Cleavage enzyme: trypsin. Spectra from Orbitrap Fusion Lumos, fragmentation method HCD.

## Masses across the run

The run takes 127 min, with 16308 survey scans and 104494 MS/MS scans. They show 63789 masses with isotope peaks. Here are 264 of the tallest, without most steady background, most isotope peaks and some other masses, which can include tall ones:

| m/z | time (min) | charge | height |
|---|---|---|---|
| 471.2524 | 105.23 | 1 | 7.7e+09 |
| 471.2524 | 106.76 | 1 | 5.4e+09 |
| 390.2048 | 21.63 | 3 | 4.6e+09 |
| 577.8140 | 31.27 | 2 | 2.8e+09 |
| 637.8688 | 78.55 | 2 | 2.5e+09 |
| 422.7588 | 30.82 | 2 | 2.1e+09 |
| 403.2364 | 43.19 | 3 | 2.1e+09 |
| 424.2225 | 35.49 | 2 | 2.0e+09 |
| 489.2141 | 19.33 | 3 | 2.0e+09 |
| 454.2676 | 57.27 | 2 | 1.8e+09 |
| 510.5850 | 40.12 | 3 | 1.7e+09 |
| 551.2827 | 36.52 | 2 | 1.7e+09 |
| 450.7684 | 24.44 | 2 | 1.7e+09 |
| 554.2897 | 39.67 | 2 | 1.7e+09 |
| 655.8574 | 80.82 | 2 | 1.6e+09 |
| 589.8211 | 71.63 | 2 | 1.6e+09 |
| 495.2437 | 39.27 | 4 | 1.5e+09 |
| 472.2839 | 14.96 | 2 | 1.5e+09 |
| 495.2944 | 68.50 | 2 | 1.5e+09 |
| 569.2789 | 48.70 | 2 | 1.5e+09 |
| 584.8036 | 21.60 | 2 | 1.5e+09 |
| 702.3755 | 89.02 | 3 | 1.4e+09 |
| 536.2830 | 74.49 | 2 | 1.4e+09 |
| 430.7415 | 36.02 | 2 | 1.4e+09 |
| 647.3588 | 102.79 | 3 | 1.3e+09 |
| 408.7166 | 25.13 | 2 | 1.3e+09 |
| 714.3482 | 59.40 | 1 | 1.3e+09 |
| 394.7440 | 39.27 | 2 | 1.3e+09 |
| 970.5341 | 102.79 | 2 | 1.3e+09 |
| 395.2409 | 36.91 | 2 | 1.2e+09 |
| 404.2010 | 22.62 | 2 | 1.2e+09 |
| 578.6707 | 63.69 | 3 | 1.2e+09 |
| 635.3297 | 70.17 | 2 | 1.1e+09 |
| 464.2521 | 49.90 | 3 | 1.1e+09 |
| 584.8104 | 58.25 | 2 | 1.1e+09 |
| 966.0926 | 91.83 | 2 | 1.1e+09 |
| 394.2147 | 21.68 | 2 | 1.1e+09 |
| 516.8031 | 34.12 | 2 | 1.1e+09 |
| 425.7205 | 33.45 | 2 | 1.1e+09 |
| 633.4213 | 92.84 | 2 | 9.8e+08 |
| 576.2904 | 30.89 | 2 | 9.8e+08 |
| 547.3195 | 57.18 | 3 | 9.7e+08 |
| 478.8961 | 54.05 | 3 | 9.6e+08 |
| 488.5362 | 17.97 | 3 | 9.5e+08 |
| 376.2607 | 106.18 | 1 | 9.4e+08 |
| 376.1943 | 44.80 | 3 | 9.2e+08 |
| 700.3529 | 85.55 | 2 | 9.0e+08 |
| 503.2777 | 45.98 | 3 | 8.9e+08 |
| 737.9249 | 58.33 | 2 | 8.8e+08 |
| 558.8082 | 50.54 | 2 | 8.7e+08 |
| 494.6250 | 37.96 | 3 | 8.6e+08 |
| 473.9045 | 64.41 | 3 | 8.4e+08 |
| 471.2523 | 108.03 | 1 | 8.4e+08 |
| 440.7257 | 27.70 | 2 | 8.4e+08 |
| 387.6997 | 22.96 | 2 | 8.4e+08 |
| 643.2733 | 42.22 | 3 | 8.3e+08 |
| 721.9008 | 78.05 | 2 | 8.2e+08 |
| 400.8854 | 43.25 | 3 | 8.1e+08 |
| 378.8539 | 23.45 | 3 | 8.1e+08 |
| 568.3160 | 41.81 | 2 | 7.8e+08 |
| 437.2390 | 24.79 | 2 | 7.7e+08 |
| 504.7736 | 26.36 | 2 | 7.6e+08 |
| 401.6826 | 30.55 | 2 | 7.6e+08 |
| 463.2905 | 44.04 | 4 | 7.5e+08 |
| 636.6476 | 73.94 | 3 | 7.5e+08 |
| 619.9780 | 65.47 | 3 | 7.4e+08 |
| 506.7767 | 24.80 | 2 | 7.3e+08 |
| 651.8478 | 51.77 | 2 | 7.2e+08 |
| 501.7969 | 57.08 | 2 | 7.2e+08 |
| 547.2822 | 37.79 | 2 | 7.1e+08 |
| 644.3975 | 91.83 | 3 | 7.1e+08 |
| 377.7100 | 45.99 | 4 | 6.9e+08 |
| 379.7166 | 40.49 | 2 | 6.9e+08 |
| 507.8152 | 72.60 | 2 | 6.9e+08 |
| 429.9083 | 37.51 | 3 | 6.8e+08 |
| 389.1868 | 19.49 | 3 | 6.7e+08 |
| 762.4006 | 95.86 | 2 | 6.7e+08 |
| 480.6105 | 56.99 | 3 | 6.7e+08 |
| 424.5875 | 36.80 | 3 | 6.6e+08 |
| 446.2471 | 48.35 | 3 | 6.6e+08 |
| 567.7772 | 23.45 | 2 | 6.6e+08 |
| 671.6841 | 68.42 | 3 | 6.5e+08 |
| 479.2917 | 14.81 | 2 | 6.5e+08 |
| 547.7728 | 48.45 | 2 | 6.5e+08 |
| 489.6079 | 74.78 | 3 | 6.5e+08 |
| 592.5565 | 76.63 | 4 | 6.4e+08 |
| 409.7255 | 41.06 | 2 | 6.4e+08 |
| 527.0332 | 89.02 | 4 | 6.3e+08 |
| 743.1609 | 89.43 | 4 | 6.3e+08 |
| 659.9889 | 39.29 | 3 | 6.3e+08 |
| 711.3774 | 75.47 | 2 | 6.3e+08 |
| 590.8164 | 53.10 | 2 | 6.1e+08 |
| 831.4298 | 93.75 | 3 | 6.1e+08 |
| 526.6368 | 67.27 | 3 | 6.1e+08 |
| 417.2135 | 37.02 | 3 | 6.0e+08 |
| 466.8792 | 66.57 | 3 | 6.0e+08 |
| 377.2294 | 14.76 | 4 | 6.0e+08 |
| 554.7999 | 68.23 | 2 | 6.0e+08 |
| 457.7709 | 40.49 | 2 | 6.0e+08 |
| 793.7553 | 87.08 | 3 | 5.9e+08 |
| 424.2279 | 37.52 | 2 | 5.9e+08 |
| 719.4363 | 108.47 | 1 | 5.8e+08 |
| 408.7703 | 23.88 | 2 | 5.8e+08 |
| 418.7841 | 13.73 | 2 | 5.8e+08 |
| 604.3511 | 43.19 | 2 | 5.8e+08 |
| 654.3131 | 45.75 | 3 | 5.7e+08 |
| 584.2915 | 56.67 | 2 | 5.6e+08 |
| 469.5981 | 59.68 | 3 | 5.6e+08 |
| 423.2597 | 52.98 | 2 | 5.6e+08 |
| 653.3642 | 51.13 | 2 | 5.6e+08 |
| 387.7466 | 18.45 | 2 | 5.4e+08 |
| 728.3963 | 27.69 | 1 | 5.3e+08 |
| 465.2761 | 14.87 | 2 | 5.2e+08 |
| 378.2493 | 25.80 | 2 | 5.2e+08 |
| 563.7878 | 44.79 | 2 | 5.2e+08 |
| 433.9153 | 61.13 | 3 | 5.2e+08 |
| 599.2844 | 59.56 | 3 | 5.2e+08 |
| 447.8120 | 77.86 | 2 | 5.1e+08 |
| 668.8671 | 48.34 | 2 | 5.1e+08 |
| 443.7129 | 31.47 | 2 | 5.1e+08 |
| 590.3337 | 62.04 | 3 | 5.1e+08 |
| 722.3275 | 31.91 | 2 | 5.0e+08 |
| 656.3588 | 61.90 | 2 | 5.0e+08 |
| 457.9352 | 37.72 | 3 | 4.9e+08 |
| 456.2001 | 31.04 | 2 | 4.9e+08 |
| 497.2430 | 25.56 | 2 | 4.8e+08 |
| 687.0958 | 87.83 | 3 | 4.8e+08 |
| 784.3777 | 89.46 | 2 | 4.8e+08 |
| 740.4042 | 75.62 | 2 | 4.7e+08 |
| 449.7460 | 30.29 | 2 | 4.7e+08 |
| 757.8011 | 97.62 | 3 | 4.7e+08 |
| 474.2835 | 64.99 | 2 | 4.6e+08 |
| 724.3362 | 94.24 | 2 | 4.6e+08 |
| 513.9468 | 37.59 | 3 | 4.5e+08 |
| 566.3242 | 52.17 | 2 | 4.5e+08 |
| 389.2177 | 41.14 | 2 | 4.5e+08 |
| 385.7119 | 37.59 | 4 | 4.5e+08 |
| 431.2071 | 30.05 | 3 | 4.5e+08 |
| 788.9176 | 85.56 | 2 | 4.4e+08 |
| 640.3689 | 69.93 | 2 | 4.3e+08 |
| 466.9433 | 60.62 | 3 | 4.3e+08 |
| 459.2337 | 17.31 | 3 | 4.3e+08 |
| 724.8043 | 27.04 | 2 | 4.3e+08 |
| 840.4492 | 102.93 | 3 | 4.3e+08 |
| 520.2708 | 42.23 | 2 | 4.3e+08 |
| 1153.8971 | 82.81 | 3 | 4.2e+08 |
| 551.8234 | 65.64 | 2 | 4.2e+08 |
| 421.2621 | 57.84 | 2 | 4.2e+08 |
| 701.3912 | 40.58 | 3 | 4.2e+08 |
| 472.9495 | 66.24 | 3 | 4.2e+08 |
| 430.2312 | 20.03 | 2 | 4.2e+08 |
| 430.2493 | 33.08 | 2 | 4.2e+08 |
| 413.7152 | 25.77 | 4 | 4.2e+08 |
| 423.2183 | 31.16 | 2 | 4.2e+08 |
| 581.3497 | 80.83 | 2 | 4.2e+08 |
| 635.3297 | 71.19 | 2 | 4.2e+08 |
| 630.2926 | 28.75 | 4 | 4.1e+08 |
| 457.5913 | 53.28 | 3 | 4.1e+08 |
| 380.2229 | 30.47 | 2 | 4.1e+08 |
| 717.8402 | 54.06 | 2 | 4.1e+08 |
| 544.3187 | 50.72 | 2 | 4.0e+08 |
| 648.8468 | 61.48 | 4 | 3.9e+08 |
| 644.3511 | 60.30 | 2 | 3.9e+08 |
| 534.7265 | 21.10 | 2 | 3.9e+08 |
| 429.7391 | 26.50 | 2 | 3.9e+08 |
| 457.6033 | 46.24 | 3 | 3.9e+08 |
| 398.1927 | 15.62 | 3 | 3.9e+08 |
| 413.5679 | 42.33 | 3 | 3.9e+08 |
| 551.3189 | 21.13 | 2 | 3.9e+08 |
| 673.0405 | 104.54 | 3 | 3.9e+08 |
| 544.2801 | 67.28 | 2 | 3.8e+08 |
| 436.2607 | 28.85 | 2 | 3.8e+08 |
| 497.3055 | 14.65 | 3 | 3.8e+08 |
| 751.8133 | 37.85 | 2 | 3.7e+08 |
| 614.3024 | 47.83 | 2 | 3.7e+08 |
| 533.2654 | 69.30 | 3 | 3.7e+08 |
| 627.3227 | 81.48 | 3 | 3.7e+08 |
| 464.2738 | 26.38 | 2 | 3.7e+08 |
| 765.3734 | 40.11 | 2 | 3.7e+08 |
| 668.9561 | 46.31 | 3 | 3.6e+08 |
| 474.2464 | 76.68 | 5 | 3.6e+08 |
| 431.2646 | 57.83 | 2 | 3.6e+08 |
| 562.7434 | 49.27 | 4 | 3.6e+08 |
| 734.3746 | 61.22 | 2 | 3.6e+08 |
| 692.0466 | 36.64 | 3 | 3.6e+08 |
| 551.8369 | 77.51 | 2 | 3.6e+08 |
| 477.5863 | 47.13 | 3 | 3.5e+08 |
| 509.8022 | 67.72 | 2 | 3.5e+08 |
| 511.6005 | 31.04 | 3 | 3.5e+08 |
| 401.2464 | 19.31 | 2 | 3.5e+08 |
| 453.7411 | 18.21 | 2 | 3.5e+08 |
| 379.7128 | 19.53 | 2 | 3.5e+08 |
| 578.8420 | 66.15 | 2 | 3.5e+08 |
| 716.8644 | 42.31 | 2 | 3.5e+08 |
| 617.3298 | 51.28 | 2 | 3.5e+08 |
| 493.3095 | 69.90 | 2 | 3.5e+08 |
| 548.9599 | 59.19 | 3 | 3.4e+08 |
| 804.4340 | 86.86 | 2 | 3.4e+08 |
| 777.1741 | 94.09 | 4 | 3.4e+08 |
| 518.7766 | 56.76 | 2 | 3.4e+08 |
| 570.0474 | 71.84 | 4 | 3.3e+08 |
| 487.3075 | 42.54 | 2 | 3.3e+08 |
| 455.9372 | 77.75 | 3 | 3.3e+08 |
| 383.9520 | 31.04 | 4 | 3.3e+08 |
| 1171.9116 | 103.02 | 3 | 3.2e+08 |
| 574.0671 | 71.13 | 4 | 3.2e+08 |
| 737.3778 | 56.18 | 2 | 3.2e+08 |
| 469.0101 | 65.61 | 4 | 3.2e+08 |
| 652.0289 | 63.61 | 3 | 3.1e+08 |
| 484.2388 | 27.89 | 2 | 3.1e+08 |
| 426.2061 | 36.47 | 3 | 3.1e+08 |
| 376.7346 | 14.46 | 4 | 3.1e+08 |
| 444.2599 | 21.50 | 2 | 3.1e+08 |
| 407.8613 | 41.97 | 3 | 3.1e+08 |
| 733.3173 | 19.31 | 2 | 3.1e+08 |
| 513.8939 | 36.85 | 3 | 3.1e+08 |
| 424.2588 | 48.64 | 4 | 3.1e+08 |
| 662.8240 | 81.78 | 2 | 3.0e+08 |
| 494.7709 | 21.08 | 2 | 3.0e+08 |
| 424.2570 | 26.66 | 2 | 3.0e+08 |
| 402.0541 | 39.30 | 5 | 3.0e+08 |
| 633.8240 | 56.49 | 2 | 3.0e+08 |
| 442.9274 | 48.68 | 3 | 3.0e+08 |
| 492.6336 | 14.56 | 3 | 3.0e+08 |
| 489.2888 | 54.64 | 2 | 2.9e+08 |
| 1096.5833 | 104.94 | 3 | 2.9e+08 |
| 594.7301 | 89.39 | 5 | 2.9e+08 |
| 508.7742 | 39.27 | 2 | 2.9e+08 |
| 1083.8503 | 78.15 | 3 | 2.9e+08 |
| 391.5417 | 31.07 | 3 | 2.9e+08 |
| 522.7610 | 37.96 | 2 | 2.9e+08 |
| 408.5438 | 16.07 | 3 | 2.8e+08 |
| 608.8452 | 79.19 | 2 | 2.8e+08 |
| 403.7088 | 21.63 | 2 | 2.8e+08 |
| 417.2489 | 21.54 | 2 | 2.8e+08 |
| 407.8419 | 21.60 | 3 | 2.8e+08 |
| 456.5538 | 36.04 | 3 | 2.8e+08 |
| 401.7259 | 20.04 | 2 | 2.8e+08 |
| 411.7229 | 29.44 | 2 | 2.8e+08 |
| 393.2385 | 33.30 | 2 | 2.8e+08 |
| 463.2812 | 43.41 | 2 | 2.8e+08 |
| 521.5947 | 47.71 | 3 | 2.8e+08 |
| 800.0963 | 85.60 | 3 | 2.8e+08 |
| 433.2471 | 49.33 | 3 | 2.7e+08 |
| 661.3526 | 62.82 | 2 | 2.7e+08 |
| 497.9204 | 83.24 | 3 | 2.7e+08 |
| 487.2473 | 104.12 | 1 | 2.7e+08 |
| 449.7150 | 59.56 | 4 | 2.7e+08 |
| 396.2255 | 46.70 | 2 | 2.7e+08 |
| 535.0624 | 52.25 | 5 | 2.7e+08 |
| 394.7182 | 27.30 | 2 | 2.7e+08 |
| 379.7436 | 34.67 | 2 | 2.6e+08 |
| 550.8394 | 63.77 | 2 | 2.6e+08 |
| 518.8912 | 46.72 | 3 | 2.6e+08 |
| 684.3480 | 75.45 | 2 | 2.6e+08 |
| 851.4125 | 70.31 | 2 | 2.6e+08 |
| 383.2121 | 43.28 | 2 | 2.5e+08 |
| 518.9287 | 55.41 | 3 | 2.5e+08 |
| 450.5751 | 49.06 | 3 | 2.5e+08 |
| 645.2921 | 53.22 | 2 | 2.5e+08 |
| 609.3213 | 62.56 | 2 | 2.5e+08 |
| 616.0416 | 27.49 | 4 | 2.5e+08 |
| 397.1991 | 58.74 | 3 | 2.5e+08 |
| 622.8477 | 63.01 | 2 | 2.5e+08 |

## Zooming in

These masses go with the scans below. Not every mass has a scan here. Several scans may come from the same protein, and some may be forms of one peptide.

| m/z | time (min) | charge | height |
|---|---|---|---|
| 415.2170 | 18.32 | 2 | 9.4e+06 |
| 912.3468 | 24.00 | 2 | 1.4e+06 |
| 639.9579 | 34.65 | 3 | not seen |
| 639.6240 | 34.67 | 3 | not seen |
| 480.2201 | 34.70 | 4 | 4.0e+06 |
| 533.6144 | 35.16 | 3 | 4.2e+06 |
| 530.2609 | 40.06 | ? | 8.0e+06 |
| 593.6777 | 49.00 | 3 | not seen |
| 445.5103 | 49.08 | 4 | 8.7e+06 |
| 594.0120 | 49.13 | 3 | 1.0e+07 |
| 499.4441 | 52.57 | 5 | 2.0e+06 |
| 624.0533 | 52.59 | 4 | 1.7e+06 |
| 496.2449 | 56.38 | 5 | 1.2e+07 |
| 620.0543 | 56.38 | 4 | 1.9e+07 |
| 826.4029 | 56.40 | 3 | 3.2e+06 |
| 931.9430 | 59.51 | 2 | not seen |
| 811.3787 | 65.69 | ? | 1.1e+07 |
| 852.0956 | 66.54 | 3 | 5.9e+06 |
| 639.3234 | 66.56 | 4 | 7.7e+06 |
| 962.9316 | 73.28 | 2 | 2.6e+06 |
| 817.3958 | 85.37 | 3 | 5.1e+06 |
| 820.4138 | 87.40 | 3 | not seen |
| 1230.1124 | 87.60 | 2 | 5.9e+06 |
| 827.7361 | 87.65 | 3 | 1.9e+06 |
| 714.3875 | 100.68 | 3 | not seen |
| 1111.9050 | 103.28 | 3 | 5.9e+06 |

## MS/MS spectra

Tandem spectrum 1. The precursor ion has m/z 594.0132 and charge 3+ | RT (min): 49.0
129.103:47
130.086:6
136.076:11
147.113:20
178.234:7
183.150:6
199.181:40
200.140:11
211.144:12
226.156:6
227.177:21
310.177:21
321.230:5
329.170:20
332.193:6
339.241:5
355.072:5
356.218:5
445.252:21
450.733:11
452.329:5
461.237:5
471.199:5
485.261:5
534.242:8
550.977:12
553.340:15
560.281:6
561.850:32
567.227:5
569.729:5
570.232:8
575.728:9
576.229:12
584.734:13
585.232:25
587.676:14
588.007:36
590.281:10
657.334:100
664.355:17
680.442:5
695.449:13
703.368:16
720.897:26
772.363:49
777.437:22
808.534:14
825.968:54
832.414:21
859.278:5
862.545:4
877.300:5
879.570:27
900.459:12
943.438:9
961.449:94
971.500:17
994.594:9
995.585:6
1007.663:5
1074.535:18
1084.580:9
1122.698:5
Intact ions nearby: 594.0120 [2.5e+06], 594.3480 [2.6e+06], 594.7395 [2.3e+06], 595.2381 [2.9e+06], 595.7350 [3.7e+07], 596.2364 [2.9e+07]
Fragment annotation:
- 445.252: y_4
- 560.281: y_5 +D
- 657.334: y_6 +P
- 329.170: y_6++
- 772.363: y_7 +D
- 900.459: y_8 +K
- 450.733: y_8++
- 971.500: y_9 +A
- 1084.580: y_10 +L
- 664.355: y_13++ +GSV
- 720.897: y_14++ +I
- 777.437: y_15++ +L
- 825.968: y_16++ +P
- 550.977: y_16+++
- 226.156: b_2 +KP
- 339.241: b_3 +L
- 452.329: b_4 +I
- 695.449: b_7 +GSV
- 808.534: b_8 +L
- 879.570: b_9 +A
- 1007.663: b_10 +K
- 1122.698: b_11 +D
- 561.850: b_11++
- 321.230: b_3-H2O
- 862.545: b_9-NH3
- 553.340: b_11-NH3++
- 587.676: precursor-H2O+++
- 588.007: precursor-NH3+++
- 183.150: int(PL-CO)
- 199.181: int(LI-CO)
- 200.140: int(AK)
- 211.144: int(PL)
- 227.177: int(LI)
Proposed sequence: KPLIGSVLAKDPDAAQR with an M+1 precursor
Confidence in the match: firm

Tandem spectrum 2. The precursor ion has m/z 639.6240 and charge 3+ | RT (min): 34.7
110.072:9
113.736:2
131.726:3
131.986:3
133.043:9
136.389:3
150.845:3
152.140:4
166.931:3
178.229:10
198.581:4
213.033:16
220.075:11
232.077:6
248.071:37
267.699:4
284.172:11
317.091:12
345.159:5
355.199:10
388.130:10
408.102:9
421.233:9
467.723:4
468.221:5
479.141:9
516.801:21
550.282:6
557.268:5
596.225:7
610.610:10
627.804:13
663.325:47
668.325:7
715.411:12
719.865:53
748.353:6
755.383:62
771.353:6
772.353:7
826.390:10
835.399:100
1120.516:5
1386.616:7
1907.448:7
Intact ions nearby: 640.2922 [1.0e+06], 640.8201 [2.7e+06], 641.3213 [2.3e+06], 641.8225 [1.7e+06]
Fragment annotation:
- 284.172: y_2 +HK
- 421.233: y_3 +H
- 550.282: y_4 +E
- 627.804: y_10++
- 663.325: y_11++ +A
- 719.865: y_12++ +I
- 755.383: y_13++ +A
- 835.399: y_14++ +C(+57.02)
- 557.268: y_14+++
- 610.610: y_15+++ +C(+57.02)
- 248.071: b_2 +SC(+57.02)
- 408.102: b_3 +C(+57.02)
- 479.141: b_4 +A
- 826.390: y_14-H2O++
- 220.075: a_2
- 232.077: int(C(+57.02)A)
- 345.159: int(C(+57.02)AI)
- 110.072: immonium H
- 133.043: immonium C(cam)
Proposed sequence: SC(+57.02)C(+57.02)AIASQFRADEHHK
Confidence in the match: firm

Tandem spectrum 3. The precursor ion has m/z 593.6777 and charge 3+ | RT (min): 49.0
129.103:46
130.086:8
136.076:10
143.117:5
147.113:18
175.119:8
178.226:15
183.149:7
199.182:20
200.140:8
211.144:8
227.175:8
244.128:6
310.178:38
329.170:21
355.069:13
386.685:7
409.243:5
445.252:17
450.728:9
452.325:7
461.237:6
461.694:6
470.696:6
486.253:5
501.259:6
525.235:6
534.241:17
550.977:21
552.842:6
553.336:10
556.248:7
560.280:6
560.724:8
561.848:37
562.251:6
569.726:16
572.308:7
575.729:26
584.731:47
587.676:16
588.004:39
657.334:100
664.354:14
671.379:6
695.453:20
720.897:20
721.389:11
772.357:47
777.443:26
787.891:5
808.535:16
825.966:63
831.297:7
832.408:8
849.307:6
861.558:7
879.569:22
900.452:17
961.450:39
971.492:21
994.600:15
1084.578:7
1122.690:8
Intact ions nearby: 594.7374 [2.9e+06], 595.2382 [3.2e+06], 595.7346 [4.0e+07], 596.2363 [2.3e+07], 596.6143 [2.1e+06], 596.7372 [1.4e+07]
Fragment annotation:
- 175.119: y_1 +R
- 445.252: y_4 +AAQ
- 560.280: y_5 +D
- 657.334: y_6 +P
- 329.170: y_6++
- 772.357: y_7 +D
- 386.685: y_7++
- 900.452: y_8 +K
- 450.728: y_8++
- 971.492: y_9 +A
- 486.253: y_9++
- 1084.578: y_10 +L
- 664.354: y_13++ +GSV
- 720.897: y_14++ +I
- 777.443: y_15++ +L
- 825.966: y_16++ +P
- 550.977: y_16+++
- 452.325: b_4
- 695.453: b_7 +GSV
- 808.535: b_8 +L
- 879.569: b_9 +A
- 1122.690: b_11 +KD
- 561.848: b_11++
- 861.558: b_9-H2O
- 552.842: b_11-H2O++
- 553.336: b_11-NH3++
- 587.676: precursor-H2O+++
- 588.004: precursor-NH3+++
- 183.149: int(PL-CO)
- 199.182: int(LI-CO)
- 200.140: int(AK)
- 211.144: int(PL)
- 227.175: int(LI)
- 244.128: int(KD)
Proposed sequence: KPLIGSVLAKDPDAAQR
Confidence in the match: firm

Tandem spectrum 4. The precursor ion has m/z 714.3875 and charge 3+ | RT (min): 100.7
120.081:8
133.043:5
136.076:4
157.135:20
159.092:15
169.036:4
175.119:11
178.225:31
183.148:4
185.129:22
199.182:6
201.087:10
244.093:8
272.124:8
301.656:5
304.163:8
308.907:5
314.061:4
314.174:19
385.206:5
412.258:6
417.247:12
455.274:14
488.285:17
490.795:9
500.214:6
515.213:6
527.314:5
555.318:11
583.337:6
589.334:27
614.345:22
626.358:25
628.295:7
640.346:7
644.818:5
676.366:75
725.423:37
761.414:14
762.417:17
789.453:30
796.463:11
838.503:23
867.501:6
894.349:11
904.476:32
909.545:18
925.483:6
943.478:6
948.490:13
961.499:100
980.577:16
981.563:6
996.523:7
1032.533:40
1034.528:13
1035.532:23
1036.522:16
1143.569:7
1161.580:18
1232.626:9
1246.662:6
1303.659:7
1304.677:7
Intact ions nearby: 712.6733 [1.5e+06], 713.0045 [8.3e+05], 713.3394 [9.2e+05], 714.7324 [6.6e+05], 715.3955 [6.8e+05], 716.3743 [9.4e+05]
Fragment annotation:
- 175.119: y_1 +R
- 304.163: y_2 +E
- 417.247: y_3 +L
- 488.285: y_4 +A
- 589.334: y_5 +T
- 676.366: y_6 +S
- 789.453: y_7 +L
- 904.476: y_8 +D
- 961.499: y_9 +G
- 1032.533: y_10 +A
- 1161.580: y_11 +E
- 1232.626: y_12 +A
- 1303.659: y_13 +A
- 185.129: b_2 +AL
- 314.174: b_3 +E
- 555.318: b_5 +LQ
- 626.358: b_6 +A
- 725.423: b_7 +V
- 838.503: b_8 +I
- 909.545: b_9 +A
- 980.577: b_10 +A
- 943.478: y_9-H2O
- 1143.569: y_11-H2O
- 157.135: a_2
- 201.087: int(AE)
- 244.093: int(AGD)
- 272.124: int(AAE)
- 412.258: int(LQAV)
Proposed sequence: ALELQAVIAAEAGDLSTALER
Confidence in the match: firm

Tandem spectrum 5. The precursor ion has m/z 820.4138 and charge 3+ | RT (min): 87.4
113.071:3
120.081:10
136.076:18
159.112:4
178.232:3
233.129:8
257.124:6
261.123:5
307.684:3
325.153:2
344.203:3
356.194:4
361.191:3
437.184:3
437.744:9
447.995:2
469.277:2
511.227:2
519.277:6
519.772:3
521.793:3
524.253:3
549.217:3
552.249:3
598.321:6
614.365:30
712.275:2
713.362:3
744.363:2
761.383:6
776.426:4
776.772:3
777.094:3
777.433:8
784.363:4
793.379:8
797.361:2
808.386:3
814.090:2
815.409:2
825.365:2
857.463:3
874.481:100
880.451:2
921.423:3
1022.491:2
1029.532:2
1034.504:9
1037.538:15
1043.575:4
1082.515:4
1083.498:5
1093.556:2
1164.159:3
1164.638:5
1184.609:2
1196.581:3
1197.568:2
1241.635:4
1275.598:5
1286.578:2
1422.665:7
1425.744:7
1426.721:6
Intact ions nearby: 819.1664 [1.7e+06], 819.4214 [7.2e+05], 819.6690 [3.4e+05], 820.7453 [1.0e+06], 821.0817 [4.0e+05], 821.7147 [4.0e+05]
Fragment annotation:
- 614.365: y_5
- 307.684: y_5++
- 777.433: y_6 +Y
- 437.744: y_7++ +P
- 1037.538: y_8 +Y
- 519.277: y_8++
- 1184.609: y_9 +F
- 1241.635: y_10 +G
- 1425.744: y_12 +PS
- 713.362: y_12++
- 793.379: y_13++ +C(+57.02)
- 257.124: b_3 +AGQ
- 356.194: b_4 +V
- 469.277: b_5 +L
- 598.321: b_6 +E
- 761.383: b_7 +Y
- 874.481: b_8 +L
- 1034.504: b_9 +C(+57.02)
- 1275.598: b_12 +PSG
- 1422.665: b_13 +F
- 857.463: y_7-NH3
- 784.363: y_13-H2O++
- 1093.556: y_18-NH3++
- 744.363: b_7-NH3
- 233.129: int(YP-CO)
- 261.123: int(YP)
- 437.184: int(YLC(+57.02))
- 552.249: int(PSGFY)
- 120.081: immonium F
- 136.076: immonium Y
Proposed sequence: AGQVLEYLC(+57.02)PSGFYPYPTQIR
Confidence in the match: firm

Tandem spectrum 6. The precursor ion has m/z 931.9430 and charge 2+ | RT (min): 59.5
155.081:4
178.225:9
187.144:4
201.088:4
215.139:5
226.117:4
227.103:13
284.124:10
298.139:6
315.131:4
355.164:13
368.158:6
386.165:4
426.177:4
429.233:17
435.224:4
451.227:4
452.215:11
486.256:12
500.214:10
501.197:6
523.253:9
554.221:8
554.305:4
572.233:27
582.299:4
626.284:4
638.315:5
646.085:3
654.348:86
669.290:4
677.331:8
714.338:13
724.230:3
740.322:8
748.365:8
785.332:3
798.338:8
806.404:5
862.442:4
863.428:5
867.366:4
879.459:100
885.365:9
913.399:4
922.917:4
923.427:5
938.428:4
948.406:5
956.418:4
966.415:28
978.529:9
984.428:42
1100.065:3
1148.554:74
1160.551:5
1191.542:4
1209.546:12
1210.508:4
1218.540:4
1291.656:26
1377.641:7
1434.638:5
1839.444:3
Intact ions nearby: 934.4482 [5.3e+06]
Fragment annotation:
- 429.233: y_4
- 486.256: y_5 +G
- 654.348: y_7 +PA
- 879.459: y_9 +PQ
- 978.529: y_10 +V
- 1291.656: y_13 +PES
- 501.197: b_5
- 572.233: b_6 +A
- 669.290: b_7 +P
- 798.338: b_8 +E
- 885.365: b_9 +S
- 984.428: b_10 +V
- 1209.546: b_12 +PQ
- 1377.641: b_14 +PA
- 1434.638: b_15 +G
- 862.442: y_9-NH3
- 554.221: b_6-H2O
- 966.415: b_10-H2O
- 1191.542: b_12-H2O
- 923.427: precursor-NH3++
- 155.081: int(GP)
- 201.088: int(EA)
- 226.117: int(PQ)
- 227.103: int(PE)
- 284.124: int(GPE)
- 298.139: int(APE)
- 315.131: int(GEQ)
- 355.164: int(AGPE)
- 386.165: int(GEQA)
- 452.215: int(PAGPE)
- 523.253: int(PAGPEA)
- 638.315: int(PESVPQ)
Proposed sequence: ADGEQAPESVPQPAGPEAL
Confidence in the match: firm

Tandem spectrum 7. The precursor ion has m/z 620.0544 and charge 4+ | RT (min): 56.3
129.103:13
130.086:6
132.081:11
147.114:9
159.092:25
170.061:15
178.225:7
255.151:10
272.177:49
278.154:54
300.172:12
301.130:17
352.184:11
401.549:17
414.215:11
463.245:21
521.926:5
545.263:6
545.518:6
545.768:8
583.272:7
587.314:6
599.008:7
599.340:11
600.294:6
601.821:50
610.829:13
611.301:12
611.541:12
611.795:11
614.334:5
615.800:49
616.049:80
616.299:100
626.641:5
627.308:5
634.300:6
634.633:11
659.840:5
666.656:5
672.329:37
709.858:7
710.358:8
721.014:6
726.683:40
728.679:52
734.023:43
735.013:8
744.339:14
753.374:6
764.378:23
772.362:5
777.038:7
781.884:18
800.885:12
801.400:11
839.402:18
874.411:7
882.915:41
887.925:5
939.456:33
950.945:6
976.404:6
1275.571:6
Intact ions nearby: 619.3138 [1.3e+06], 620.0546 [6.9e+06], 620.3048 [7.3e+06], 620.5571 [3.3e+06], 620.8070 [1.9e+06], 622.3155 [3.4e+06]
Fragment annotation:
- 147.114: y_1 +K
- 278.154: y_2 +M
- 352.184: y_6++
- 601.821: y_10++
- 401.549: y_10+++
- 709.858: y_12++ +TD
- 753.374: y_13++ +S
- 781.884: y_14++ +G
- 839.402: y_15++ +D
- 882.915: y_16++ +S
- 939.456: y_17++ +L
- 626.641: y_17+++
- 672.329: y_18+++ +H
- 726.683: y_19+++ +Y
- 545.263: y_19++++
- 764.378: y_20+++ +I
- 300.172: b_2 +WI
- 600.294: b_4 +YH
- 1275.571: b_11
- 887.925: b_15++
- 611.301: b_16+++ +G
- 734.023: b_19+++ +RPD
- 129.103: y_1-H2O
- 130.086: y_1-NH3
- 874.411: y_16-NH3++
- 272.177: a_2
- 615.800: precursor-NH3++++
- 301.130: int(YH)
- 414.215: int(IYH)
- 159.092: immonium W
- 545.518: y_19++++ isotope
- 545.768: y_19++++ 2nd isotope
- 616.049: precursor-NH3++++ isotope
- 616.299: precursor-NH3++++ 2nd isotope
- 710.358: y_12++ isotope
Proposed sequence: WIYHLSDGSTDLRTEGRPDMK
Confidence in the match: firm

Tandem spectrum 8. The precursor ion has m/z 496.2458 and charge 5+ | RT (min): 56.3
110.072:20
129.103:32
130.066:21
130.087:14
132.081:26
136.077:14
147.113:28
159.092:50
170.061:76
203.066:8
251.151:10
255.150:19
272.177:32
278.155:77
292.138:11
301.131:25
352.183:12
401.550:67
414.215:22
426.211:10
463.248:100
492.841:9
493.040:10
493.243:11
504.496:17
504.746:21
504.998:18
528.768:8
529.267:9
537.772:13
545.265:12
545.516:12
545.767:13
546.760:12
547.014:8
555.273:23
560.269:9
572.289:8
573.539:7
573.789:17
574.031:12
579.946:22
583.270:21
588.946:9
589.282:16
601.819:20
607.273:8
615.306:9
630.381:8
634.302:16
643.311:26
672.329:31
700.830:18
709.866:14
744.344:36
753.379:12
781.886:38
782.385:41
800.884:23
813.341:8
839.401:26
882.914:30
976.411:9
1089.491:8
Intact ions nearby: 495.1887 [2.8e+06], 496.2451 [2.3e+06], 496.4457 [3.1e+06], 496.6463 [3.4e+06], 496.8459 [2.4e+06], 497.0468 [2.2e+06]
Same neutral mass as scan 7, at another charge and at about the same time. The peaks in common include that scan's y_10++, y_10+++, y_12++, y_13++, y_14++, y_15++, y_16++ and y_18+++.
Fragment annotation:
- 147.113: y_1 +K
- 278.155: y_2 +M
- 352.183: y_6++
- 601.819: y_10++
- 401.550: y_10+++
- 709.866: y_12++ +TD
- 753.379: y_13++ +S
- 781.886: y_14++ +G
- 839.401: y_15++ +D
- 882.914: y_16++ +S
- 588.946: y_16+++
- 672.329: y_18+++ +HL
- 129.103: y_1-H2O
- 130.087: y_1-NH3
- 272.177: a_2
- 492.841: precursor-NH3^5
- 414.215: int(IYH)
- 426.211: int(GRPD)
- 110.072: immonium H
- 136.077: immonium Y
- 159.092: immonium W
- 493.040: precursor-NH3^5 isotope
- 493.243: precursor-NH3^5 2nd isotope
- 589.282: y_16+++ isotope
- 782.385: y_14++ isotope
Proposed sequence: WIYHLSDGSTDLRTEGRPDMK
Confidence in the match: firm

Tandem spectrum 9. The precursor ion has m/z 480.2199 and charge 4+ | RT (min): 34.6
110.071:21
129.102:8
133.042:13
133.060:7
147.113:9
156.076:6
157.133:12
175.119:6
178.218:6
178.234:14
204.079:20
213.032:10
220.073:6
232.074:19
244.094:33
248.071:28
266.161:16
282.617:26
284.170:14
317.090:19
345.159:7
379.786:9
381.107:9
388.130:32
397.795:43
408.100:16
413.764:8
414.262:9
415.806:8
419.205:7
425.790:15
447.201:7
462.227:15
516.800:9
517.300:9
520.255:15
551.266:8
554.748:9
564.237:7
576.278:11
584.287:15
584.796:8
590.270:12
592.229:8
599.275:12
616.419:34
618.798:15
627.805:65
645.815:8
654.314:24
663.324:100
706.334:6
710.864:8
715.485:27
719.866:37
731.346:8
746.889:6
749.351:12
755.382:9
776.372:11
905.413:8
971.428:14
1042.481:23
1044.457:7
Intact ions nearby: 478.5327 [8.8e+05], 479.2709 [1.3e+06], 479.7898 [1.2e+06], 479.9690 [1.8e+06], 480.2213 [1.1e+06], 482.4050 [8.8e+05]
Fragment annotation:
- 147.113: y_1 +K
- 284.170: y_2 +H
- 520.255: y_8++
- 584.287: y_9++ +Q
- 627.805: y_10++ +S
- 663.324: y_11++ +A
- 719.866: y_12++ +I
- 755.382: y_13++ +A
- 248.071: b_2 +SC(+57.02)
- 408.100: b_3 +C(+57.02)
- 592.229: b_5 +AI
- 129.102: y_1-H2O
- 266.161: y_2-H2O
- 618.798: y_10-H2O++
- 654.314: y_11-H2O++
- 710.864: y_12-H2O++
- 220.073: a_2
- 345.159: int(C(+57.02)AI)
- 110.071: immonium H
- 133.042: immonium C(cam)
Proposed sequence: SC(+57.02)C(+57.02)AIASQFRADEHHK with an M+1 precursor
Confidence in the match: firm

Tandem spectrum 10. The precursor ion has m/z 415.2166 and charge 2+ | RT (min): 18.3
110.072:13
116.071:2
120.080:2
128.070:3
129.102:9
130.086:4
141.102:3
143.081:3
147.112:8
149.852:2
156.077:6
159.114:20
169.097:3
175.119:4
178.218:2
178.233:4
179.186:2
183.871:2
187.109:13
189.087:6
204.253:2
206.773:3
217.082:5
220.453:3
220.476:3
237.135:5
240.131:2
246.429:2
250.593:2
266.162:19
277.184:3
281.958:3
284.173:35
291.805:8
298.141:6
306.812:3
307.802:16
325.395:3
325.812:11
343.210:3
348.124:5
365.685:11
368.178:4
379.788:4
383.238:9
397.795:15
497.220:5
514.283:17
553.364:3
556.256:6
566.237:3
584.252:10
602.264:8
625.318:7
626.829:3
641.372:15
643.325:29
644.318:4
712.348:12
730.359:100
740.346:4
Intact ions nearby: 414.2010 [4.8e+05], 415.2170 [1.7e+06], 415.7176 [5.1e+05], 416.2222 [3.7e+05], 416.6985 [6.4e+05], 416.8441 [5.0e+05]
Fragment annotation:
- 147.112: y_1 +K
- 284.173: y_2 +H
- 383.238: y_3 +V
- 514.283: y_4 +M
- 643.325: y_5 +E
- 730.359: y_6 +S
- 365.685: y_6++
- 187.109: b_2 +VS
- 129.102: y_1-H2O
- 130.086: y_1-NH3
- 266.162: y_2-H2O
- 625.318: y_5-H2O
- 712.348: y_6-H2O
- 169.097: b_2-H2O
- 298.141: b_3-H2O
- 159.114: a_2
- 189.087: int(SE-CO)
- 217.082: int(SE)
- 237.135: int(VH)
- 348.124: int(SEM)
- 368.178: int(MVH)
- 497.220: int(EMVH)
- 110.072: immonium H
Proposed sequence: VSEMVHK
Confidence in the match: firm

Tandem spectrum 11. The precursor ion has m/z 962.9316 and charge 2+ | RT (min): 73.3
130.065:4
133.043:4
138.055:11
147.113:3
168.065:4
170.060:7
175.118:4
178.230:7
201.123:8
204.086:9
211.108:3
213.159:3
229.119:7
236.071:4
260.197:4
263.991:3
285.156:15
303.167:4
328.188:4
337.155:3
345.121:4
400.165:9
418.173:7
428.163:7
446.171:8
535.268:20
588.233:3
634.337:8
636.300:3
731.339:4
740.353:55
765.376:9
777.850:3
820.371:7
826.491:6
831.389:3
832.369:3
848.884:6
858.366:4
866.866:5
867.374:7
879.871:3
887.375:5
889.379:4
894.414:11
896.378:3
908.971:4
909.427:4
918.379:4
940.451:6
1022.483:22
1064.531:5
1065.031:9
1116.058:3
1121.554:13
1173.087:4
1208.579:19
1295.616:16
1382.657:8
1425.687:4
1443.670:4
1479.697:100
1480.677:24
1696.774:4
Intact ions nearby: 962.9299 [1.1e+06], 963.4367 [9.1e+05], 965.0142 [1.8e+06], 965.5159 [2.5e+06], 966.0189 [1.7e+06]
Fragment annotation:
- 175.118: y_1 +R
- 535.268: y_4 +SC(+57.02)L
- 634.337: y_5 +V
- 765.376: y_6 +M
- 894.414: y_7 +E
- 1022.483: y_8 +Q
- 1121.554: y_9 +V
- 1208.579: y_10 +S
- 1295.616: y_11 +S
- 1382.657: y_12 +S
- 1479.697: y_13 +P
- 740.353: y_13++
- 820.371: y_14++ +C(+57.02)
- 1696.774: y_15 +G
- 848.884: y_15++
- 229.119: b_2 +EV
- 446.171: b_4 +GC(+57.02)
- 731.339: y_13-H2O++
- 211.108: b_2-H2O
- 428.163: b_4-H2O
- 201.123: a_2
- 345.121: int(C(+57.02)PS)
- 133.043: immonium C(cam)
Proposed sequence: EVGC(+57.02)PSSSVQEMVSC(+57.02)LR
Confidence in the match: firm

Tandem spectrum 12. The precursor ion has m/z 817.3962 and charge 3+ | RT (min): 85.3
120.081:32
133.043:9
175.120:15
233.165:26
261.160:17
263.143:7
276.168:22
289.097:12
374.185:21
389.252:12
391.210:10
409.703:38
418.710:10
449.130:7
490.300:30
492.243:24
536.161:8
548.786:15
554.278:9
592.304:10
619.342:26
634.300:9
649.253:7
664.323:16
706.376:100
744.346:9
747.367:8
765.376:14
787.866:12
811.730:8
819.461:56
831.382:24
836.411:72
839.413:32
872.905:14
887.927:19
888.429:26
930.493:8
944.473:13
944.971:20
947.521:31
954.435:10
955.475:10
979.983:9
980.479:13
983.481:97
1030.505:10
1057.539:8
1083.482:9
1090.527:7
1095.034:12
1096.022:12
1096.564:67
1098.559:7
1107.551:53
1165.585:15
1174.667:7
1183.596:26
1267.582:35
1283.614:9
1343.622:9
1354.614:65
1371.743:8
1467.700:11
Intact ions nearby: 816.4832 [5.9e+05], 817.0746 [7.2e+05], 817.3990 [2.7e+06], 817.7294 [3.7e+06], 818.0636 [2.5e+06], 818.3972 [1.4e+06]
Fragment annotation:
- 175.120: y_1 +R
- 276.168: y_2 +T
- 389.252: y_3 +L
- 490.300: y_4 +T
- 619.342: y_5 +E
- 706.376: y_6 +S
- 819.461: y_7 +L
- 947.521: y_8 +Q
- 1107.551: y_9 +C(+57.02)
- 554.278: y_9++
- 1267.582: y_10 +C(+57.02)
- 634.300: y_10++
- 1354.614: y_11 +S
- 1467.700: y_12 +L
- 391.210: b_4
- 664.323: b_6 +C(+57.02)I
- 765.376: b_7 +T
- 836.411: b_8 +A
- 418.710: b_8++
- 983.481: b_9 +F
- 492.243: b_9++
- 1096.564: b_10 +L
- 548.786: b_10++
- 1183.596: b_11 +S
- 592.304: b_11++
- 1343.622: b_12 +C(+57.02)
- 872.905: b_15++ +C(+57.02)QL
- 930.493: y_8-NH3
- 1090.527: y_9-NH3
- 747.367: b_7-H2O
- 374.185: b_7-H2O++
- 409.703: b_8-H2O++
- 1165.585: b_11-H2O
- 233.165: int(FL-CO)
- 261.160: int(FL)
- 289.097: int(C(+57.02)Q)
- 449.130: int(C(+57.02)C(+57.02)Q)
- 536.161: int(SC(+57.02)C(+57.02)Q)
- 120.081: immonium F
- 133.043: immonium C(cam)
Proposed sequence: HGPVC(+57.02)ITAFLSC(+57.02)C(+57.02)QLSETLTR
Confidence in the match: firm

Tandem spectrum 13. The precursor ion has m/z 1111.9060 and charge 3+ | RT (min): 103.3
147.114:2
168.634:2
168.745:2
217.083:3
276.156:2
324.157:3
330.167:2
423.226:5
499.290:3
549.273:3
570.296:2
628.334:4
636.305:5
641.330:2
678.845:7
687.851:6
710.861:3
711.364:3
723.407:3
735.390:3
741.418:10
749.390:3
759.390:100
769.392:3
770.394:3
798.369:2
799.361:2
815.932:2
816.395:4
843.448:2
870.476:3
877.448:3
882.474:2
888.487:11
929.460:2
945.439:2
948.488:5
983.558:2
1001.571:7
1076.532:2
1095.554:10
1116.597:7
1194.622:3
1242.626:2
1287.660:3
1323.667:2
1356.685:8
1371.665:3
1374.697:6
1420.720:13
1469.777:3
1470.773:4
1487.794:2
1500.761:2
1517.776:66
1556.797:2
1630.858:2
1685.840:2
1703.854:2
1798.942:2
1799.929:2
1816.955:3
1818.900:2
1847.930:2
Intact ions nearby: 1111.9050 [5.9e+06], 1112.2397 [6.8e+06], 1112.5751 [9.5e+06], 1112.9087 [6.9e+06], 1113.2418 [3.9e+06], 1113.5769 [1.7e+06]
Fragment annotation:
- 147.114: y_1 +K
- 276.156: y_2 +E
- 549.273: y_4 +C(+57.02)L
- 636.305: y_5 +S
- 749.390: y_6 +L
- 877.448: y_7 +Q
- 948.488: y_8 +A
- 1095.554: y_9 +F
- 1194.622: y_10 +V
- 1323.667: y_11 +E
- 1420.720: y_12 +P
- 710.861: y_12++
- 1517.776: y_13 +P
- 759.390: y_13++
- 1630.858: y_14 +L
- 815.932: y_14++
- 499.290: b_5
- 628.334: b_6 +E
- 741.418: b_7 +L
- 888.487: b_8 +F
- 1001.571: b_9 +L
- 1116.597: b_10 +D
- 1287.660: b_12 +GN
- 1374.697: b_13 +S
- 1703.854: b_16 +ISE
- 1816.955: b_17 +L
- 723.407: b_7-H2O
- 870.476: b_8-H2O
- 983.558: b_9-H2O
- 1356.685: b_13-H2O
- 1469.777: b_14-H2O
- 1556.797: b_15-H2O
- 1685.840: b_16-H2O
- 1798.942: b_17-H2O
- 1799.929: b_17-NH3
- 217.083: int(SE)
- 324.157: int(PPE)
- 330.167: int(ISE)
- 423.226: int(PPEV)
- 570.296: int(PPEVF)
- 641.330: int(PPEVFA)
- 711.364: y_12++ isotope
- 1470.773: b_14-H2O isotope
Proposed sequence: LGSLQELFLDGNSISELPPEVFAQLSC(+57.02)LEK
Confidence in the match: firm

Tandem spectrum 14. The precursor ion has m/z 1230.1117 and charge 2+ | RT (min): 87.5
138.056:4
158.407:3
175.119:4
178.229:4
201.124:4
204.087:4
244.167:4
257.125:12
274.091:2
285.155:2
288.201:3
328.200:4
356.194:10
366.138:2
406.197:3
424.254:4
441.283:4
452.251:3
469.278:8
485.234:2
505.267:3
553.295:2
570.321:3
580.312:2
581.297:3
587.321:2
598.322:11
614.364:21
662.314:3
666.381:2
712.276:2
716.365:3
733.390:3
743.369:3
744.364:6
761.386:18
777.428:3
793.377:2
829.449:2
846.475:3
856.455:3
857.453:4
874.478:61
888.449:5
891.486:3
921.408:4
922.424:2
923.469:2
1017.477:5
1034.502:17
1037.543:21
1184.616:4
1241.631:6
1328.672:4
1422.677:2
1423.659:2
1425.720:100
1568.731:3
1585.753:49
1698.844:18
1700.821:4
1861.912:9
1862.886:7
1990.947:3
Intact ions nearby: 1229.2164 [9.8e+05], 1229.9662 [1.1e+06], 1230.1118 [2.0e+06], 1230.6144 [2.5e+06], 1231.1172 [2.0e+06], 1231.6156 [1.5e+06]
Same neutral mass as scan 5, at another charge and at about the same time. Recurring here: that scan's b_13, y_5, y_6, y_8, y_9, y_10, y_12 and y_13++.
Fragment annotation:
- 175.119: y_1 +R
- 288.201: y_2 +I
- 614.364: y_5 +PTQ
- 777.428: y_6 +Y
- 1037.543: y_8 +YP
- 1184.616: y_9 +F
- 1241.631: y_10 +G
- 1328.672: y_11 +S
- 1425.720: y_12 +P
- 793.377: y_13++ +C(+57.02)
- 1698.844: y_14 +L
- 1861.912: y_15 +Y
- 1990.947: y_16 +E
- 257.125: b_3 +AGQ
- 356.194: b_4 +V
- 469.278: b_5 +L
- 598.322: b_6 +E
- 761.386: b_7 +Y
- 874.478: b_8 +L
- 1034.502: b_9 +C(+57.02)
- 1422.677: b_13
- 1585.753: b_14 +Y
- 452.251: b_5-NH3
- 580.312: b_6-H2O
- 581.297: b_6-NH3
- 743.369: b_7-H2O
- 744.364: b_7-NH3
- 856.455: b_8-H2O
- 857.453: b_8-NH3
- 1017.477: b_9-NH3
- 1568.731: b_14-NH3
- 328.200: a_4
- 441.283: a_5
- 733.390: a_7
- 846.475: a_8
- 285.155: int(GQV)
- 406.197: int(LEY)
- 505.267: int(VLEY)
Proposed sequence: AGQVLEYLC(+57.02)PSGFYPYPTQIR
Confidence in the match: firm

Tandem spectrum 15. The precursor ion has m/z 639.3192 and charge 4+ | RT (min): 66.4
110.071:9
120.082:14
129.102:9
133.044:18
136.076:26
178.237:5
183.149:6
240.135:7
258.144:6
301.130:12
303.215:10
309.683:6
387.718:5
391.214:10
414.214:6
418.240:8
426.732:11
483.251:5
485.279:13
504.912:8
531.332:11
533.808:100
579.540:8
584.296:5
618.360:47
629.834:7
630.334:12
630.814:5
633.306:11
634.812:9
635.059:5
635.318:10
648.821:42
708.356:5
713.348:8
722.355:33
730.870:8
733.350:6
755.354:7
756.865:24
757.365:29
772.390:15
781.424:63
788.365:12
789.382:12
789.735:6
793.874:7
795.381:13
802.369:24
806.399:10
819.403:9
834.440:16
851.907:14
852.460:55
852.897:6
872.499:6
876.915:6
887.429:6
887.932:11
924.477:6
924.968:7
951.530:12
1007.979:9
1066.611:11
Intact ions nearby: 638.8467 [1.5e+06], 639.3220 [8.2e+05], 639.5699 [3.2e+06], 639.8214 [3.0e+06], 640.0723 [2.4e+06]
Fragment annotation:
- 303.215: y_2 +RK
- 418.240: y_3 +D
- 531.332: y_4 +L
- 618.360: y_5 +S
- 309.683: y_5++
- 781.424: y_6 +Y
- 391.214: y_6++
- 852.460: y_7 +A
- 426.732: y_7++
- 951.530: y_8 +V
- 795.381: y_13++
- 876.915: y_14++ +Y
- 806.399: y_19+++
- 301.130: b_2 +HY
- 414.214: b_3 +L
- 483.251: b_7++
- 584.296: b_9++ +TT
- 648.821: b_10++ +E
- 722.355: b_11++ +F
- 802.369: b_12++ +C(+57.02)
- 851.907: b_13++ +V
- 887.429: b_14++ +A
- 129.102: y_1-H2O
- 834.440: y_7-H2O
- 713.348: b_11-H2O++
- 634.812: precursor-H2O++++
- 635.059: precursor-NH3++++
- 110.071: immonium H
- 120.082: immonium F
- 133.044: immonium C(cam)
- 136.076: immonium Y
- 887.932: b_14++ isotope
Proposed sequence: HYLKPYYTTEFC(+57.02)VAYSLDRK
Confidence in the match: firm

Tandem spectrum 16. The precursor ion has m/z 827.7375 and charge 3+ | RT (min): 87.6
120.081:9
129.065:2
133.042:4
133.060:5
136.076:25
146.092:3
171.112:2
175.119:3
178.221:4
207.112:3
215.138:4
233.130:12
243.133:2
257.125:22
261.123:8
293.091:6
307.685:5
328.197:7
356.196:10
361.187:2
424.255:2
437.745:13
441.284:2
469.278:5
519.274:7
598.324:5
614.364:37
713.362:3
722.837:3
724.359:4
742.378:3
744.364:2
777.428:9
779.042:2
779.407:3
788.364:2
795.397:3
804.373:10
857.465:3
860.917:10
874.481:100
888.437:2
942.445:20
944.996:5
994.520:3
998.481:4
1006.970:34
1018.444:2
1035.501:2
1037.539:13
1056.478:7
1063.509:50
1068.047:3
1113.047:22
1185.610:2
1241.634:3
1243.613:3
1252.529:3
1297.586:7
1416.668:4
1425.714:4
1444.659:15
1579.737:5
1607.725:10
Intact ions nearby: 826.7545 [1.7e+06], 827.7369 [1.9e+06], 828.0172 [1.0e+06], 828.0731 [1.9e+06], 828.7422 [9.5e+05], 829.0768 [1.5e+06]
Fragment annotation: -
Proposed sequence: not identified

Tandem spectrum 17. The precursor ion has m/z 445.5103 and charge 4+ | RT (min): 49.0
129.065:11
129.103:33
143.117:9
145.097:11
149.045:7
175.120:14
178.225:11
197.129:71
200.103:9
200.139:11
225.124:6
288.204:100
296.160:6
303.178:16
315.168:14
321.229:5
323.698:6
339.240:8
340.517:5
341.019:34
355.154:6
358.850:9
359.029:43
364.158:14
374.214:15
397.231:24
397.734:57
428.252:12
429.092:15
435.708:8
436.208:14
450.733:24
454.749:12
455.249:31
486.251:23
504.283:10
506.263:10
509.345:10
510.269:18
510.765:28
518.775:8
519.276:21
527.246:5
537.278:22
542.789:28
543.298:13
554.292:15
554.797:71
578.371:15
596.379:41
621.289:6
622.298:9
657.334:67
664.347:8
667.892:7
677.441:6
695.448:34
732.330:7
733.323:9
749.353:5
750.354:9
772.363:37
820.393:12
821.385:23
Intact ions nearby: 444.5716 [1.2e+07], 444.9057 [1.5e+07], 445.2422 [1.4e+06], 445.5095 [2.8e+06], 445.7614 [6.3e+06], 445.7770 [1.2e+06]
Same neutral mass as scan 3, at another charge and at about the same time. The peaks in common include scan 3's b_7, y_1, y_6, y_7, y_8++, y_9++ and y_13++.
Fragment annotation:
- 175.120: y_1 +R
- 303.178: y_2 +Q
- 374.214: y_3 +A
- 657.334: y_6 +PDA
- 772.363: y_7 +D
- 450.733: y_8++ +K
- 486.251: y_9++ +A
- 542.789: y_10++ +L
- 664.347: y_13++ +GSV
- 339.240: b_3 +KPL
- 509.345: b_5 +IG
- 596.379: b_6 +S
- 695.448: b_7 +V
- 667.892: b_13++
- 321.229: b_3-H2O
- 578.371: b_6-H2O
- 677.441: b_7-H2O
- 315.168: int(AKD)
- 428.252: int(LAKD)
Proposed sequence: KPLIGSVLAKDPDAAQR
Confidence in the match: firm

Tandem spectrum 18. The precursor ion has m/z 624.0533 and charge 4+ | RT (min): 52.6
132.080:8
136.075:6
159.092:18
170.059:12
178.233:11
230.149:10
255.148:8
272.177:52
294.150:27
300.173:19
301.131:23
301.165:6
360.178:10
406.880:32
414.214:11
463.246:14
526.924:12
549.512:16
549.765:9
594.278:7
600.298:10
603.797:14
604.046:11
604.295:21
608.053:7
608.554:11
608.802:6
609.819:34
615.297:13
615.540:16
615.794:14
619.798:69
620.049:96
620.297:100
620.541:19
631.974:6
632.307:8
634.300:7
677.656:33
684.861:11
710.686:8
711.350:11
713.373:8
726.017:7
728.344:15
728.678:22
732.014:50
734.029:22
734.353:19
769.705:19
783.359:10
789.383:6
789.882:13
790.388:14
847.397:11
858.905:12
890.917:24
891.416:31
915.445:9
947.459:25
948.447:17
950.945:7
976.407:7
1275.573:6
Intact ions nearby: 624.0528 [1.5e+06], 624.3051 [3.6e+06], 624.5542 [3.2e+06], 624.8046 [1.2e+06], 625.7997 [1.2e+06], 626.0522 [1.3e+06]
Compared with scan 8, the neutral mass is about 15.99 Da heavier. Moved by the same mass, divided by the ion's charge: that scan's y_2 to 294.150, y_6++ to 360.178, y_10++ to 609.819, y_10+++ to 406.880, y_14++ to 789.882.
Fragment annotation:
- 294.150: y_2 +M(+15.99)K
- 360.178: y_6++
- 609.819: y_10++
- 406.880: y_10+++
- 789.882: y_14++
- 526.924: y_14+++
- 847.397: y_15++ +D
- 890.917: y_16++ +S
- 594.278: y_16+++
- 947.459: y_17++ +L
- 631.974: y_17+++
- 677.656: y_18+++ +H
- 732.014: y_19+++ +Y
- 769.705: y_20+++ +I
- 300.173: b_2 +WI
- 600.298: b_4 +YH
- 713.373: b_5 +L
- 915.445: b_7 +SD
- 1275.573: b_11
- 734.029: b_19+++
- 230.149: y_2-CH4SO
- 272.177: a_2
- 608.053: precursor-CH4SO++++
- 619.798: precursor-NH3++++
- 301.131: int(YH)
- 414.214: int(IYH)
- 136.075: immonium Y
- 159.092: immonium W
- 620.049: precursor-NH3++++ isotope
- 620.297: precursor-NH3++++ 2nd isotope
- 632.307: y_17+++ isotope
- 790.388: y_14++ isotope
- 891.416: y_16++ isotope
Proposed sequence: WIYHLSDGSTDLRTEGRPDM(+15.99)K
Confidence in the match: firm

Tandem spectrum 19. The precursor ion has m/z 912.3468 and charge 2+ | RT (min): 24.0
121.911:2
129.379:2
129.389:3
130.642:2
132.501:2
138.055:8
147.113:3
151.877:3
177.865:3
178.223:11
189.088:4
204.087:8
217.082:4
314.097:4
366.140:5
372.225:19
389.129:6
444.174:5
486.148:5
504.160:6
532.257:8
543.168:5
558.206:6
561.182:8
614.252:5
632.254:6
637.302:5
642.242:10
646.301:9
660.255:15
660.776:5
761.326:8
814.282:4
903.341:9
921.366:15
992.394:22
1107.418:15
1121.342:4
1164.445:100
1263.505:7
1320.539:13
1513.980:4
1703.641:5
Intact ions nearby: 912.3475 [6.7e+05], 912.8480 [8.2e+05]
Fragment annotation:
- 147.113: y_1 +K
- 372.225: y_3 +PQ
- 532.257: y_4 +C(+57.02)
- 646.301: y_5 +N
- 761.326: y_6 +D
- 921.366: y_7 +C(+57.02)
- 992.394: y_8 +A
- 1107.418: y_9 +D
- 1164.445: y_10 +G
- 1263.505: y_11 +V
- 632.254: y_11++
- 1320.539: y_12 +G
- 660.776: y_12++
- 217.082: b_2 +DT
- 389.129: b_4 +DG
- 504.160: b_5 +D
- 561.182: b_6 +G
- 660.255: b_7 +V
- 903.341: b_10 +GDA
- 314.097: b_3-H2O
- 486.148: b_5-H2O
- 543.168: b_6-H2O
- 642.242: b_7-H2O
- 814.282: b_9-H2O
- 189.088: a_2
Proposed sequence: DTDGDGVGDAC(+57.02)DNC(+57.02)PQK
Confidence in the match: firm

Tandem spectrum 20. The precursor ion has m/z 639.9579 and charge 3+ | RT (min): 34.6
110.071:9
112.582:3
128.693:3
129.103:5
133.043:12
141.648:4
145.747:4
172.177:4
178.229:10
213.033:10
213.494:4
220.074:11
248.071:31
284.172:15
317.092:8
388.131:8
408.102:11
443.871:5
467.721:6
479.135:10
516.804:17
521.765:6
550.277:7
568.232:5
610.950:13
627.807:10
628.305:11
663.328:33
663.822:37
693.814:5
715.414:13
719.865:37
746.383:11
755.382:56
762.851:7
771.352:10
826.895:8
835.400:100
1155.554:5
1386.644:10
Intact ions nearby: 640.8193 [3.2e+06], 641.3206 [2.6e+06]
Fragment annotation:
- 284.172: y_2 +HK
- 550.277: y_4 +EH
- 627.807: y_10++
- 663.328: y_11++ +A
- 719.865: y_12++ +I
- 755.382: y_13++ +A
- 835.400: y_14++ +C(+57.02)
- 248.071: b_2 +SC(+57.02)
- 408.102: b_3 +C(+57.02)
- 479.135: b_4 +A
- 129.103: y_1-H2O
- 746.383: y_13-H2O++
- 826.895: y_14-NH3++
- 220.074: a_2
- 110.071: immonium H
- 133.043: immonium C(cam)
- 628.305: y_10++ isotope
Proposed sequence: SC(+57.02)C(+57.02)AIASQFRADEHHK with an M+1 precursor
Confidence in the match: good

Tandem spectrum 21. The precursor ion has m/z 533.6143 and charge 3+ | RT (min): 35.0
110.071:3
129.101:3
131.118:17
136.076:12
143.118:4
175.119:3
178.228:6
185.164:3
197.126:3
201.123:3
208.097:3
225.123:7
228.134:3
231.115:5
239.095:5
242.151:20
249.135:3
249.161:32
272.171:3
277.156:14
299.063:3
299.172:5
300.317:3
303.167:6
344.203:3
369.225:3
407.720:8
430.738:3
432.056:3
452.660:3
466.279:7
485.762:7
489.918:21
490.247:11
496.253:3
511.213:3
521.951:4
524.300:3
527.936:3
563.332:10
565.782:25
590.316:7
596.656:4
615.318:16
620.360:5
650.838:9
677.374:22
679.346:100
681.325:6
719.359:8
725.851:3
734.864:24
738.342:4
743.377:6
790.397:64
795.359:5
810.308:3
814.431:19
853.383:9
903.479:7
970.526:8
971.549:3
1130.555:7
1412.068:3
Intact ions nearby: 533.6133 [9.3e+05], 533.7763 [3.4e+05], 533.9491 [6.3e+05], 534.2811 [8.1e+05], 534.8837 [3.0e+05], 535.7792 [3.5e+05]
Fragment annotation:
- 175.119: y_1 +R
- 272.171: y_2 +P
- 369.225: y_3 +P
- 466.279: y_4 +P
- 563.332: y_5 +P
- 620.360: y_6 +G
- 677.374: y_7 +G
- 814.431: y_8 +H
- 407.720: y_8++
- 970.526: y_10 +GV
- 485.762: y_10++
- 1130.555: y_11 +C(+57.02)
- 565.782: y_11++
- 615.318: y_12++ +V
- 650.838: y_13++ +A
- 679.346: y_14++ +G
- 743.377: y_15++ +Q
- 242.151: b_2 +LQ
- 299.172: b_3 +G
- 490.247: b_10++
- 734.864: y_15-NH3++
- 225.123: b_2-NH3
- 527.936: precursor-NH3+++
- 228.134: int(GAV)
- 110.071: immonium H
Proposed sequence: LQGAVC(+57.02)GVHGGPPPPR
Confidence in the match: firm
Likely interfering peptide: YLAEVASGEK, 2+, precursor 533.78. Ions: b_2 277.156, y_6 590.316, y_7 719.359, y_8 790.397, y_9 903.479

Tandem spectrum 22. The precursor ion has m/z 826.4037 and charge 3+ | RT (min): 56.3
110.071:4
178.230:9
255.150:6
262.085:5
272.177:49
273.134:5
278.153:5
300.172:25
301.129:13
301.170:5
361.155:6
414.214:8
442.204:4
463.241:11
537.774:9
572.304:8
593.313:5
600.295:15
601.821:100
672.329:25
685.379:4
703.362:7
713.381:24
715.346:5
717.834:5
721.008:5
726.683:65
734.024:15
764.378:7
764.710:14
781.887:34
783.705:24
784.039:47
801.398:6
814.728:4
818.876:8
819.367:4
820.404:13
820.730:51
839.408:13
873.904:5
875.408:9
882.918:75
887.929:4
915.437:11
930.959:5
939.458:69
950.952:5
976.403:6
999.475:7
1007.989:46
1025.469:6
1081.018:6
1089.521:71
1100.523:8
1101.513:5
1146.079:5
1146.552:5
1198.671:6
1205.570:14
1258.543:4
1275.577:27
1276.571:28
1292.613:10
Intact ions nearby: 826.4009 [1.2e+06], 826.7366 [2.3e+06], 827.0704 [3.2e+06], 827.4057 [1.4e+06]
The same neutral mass as scan 7, at another charge and at about the same time. Recurring here: scan 7's y_2, y_10++, y_14++, y_15++, y_16++, y_17++, y_18+++ and y_19+++.
Fragment annotation:
- 278.153: y_2 +MK
- 703.362: y_6
- 601.821: y_10++
- 781.887: y_14++
- 839.408: y_15++ +D
- 882.918: y_16++ +S
- 939.458: y_17++ +L
- 1007.989: y_18++ +H
- 672.329: y_18+++
- 1089.521: y_19++ +Y
- 726.683: y_19+++
- 1146.079: y_20++ +I
- 300.172: b_2 +WI
- 463.241: b_3 +Y
- 600.295: b_4 +H
- 713.381: b_5 +L
- 915.437: b_7 +SD
- 1275.577: b_11
- 887.929: b_15++
- 1100.523: b_19++
- 593.313: y_10-NH3++
- 873.904: y_16-H2O++
- 930.959: y_17-NH3++
- 999.475: y_18-NH3++
- 1081.018: y_19-NH3++
- 764.378: b_13-NH3++
- 272.177: a_2
- 572.304: a_4
- 820.404: precursor-H2O+++
- 820.730: precursor-NH3+++
- 273.134: int(YH-CO)
- 301.129: int(YH)
- 414.214: int(IYH)
- 110.071: immonium H
- 1276.571: b_11 isotope
Proposed sequence: WIYHLSDGSTDLRTEGRPDMK
Confidence in the match: firm

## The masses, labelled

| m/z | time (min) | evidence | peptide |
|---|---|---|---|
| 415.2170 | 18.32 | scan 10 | VSEMVHK |
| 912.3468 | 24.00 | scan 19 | DTDGDGVGDAC(+57.02)DNC(+57.02)PQK |
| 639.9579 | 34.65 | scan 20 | SC(+57.02)C(+57.02)AIASQFRADEHHK with an M+1 precursor |
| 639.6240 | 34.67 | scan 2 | SC(+57.02)C(+57.02)AIASQFRADEHHK |
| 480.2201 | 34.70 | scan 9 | SC(+57.02)C(+57.02)AIASQFRADEHHK with an M+1 precursor |
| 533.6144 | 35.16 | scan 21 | LQGAVC(+57.02)GVHGGPPPPR |
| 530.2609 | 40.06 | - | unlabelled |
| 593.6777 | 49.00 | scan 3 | KPLIGSVLAKDPDAAQR |
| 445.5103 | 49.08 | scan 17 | KPLIGSVLAKDPDAAQR |
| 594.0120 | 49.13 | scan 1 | KPLIGSVLAKDPDAAQR with an M+1 precursor |
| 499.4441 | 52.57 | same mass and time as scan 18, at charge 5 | WIYHLSDGSTDLRTEGRPDM(+15.99)K |
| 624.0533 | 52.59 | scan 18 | WIYHLSDGSTDLRTEGRPDM(+15.99)K |
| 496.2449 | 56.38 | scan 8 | WIYHLSDGSTDLRTEGRPDMK |
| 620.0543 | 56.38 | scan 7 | WIYHLSDGSTDLRTEGRPDMK |
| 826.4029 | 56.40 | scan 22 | WIYHLSDGSTDLRTEGRPDMK |
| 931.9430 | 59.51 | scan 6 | ADGEQAPESVPQPAGPEAL |
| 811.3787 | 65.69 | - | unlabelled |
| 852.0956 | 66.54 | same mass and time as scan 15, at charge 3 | HYLKPYYTTEFC(+57.02)VAYSLDRK |
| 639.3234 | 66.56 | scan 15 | HYLKPYYTTEFC(+57.02)VAYSLDRK |
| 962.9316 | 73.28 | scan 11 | EVGC(+57.02)PSSSVQEMVSC(+57.02)LR |
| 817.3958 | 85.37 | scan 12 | HGPVC(+57.02)ITAFLSC(+57.02)C(+57.02)QLSETLTR |
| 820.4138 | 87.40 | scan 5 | AGQVLEYLC(+57.02)PSGFYPYPTQIR |
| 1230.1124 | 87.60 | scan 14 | AGQVLEYLC(+57.02)PSGFYPYPTQIR |
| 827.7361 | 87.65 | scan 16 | unlabelled |
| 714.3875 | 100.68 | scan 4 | ALELQAVIAAEAGDLSTALER |
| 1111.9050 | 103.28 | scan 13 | LGSLQELFLDGNSISELPPEVFAQLSC(+57.02)LEK |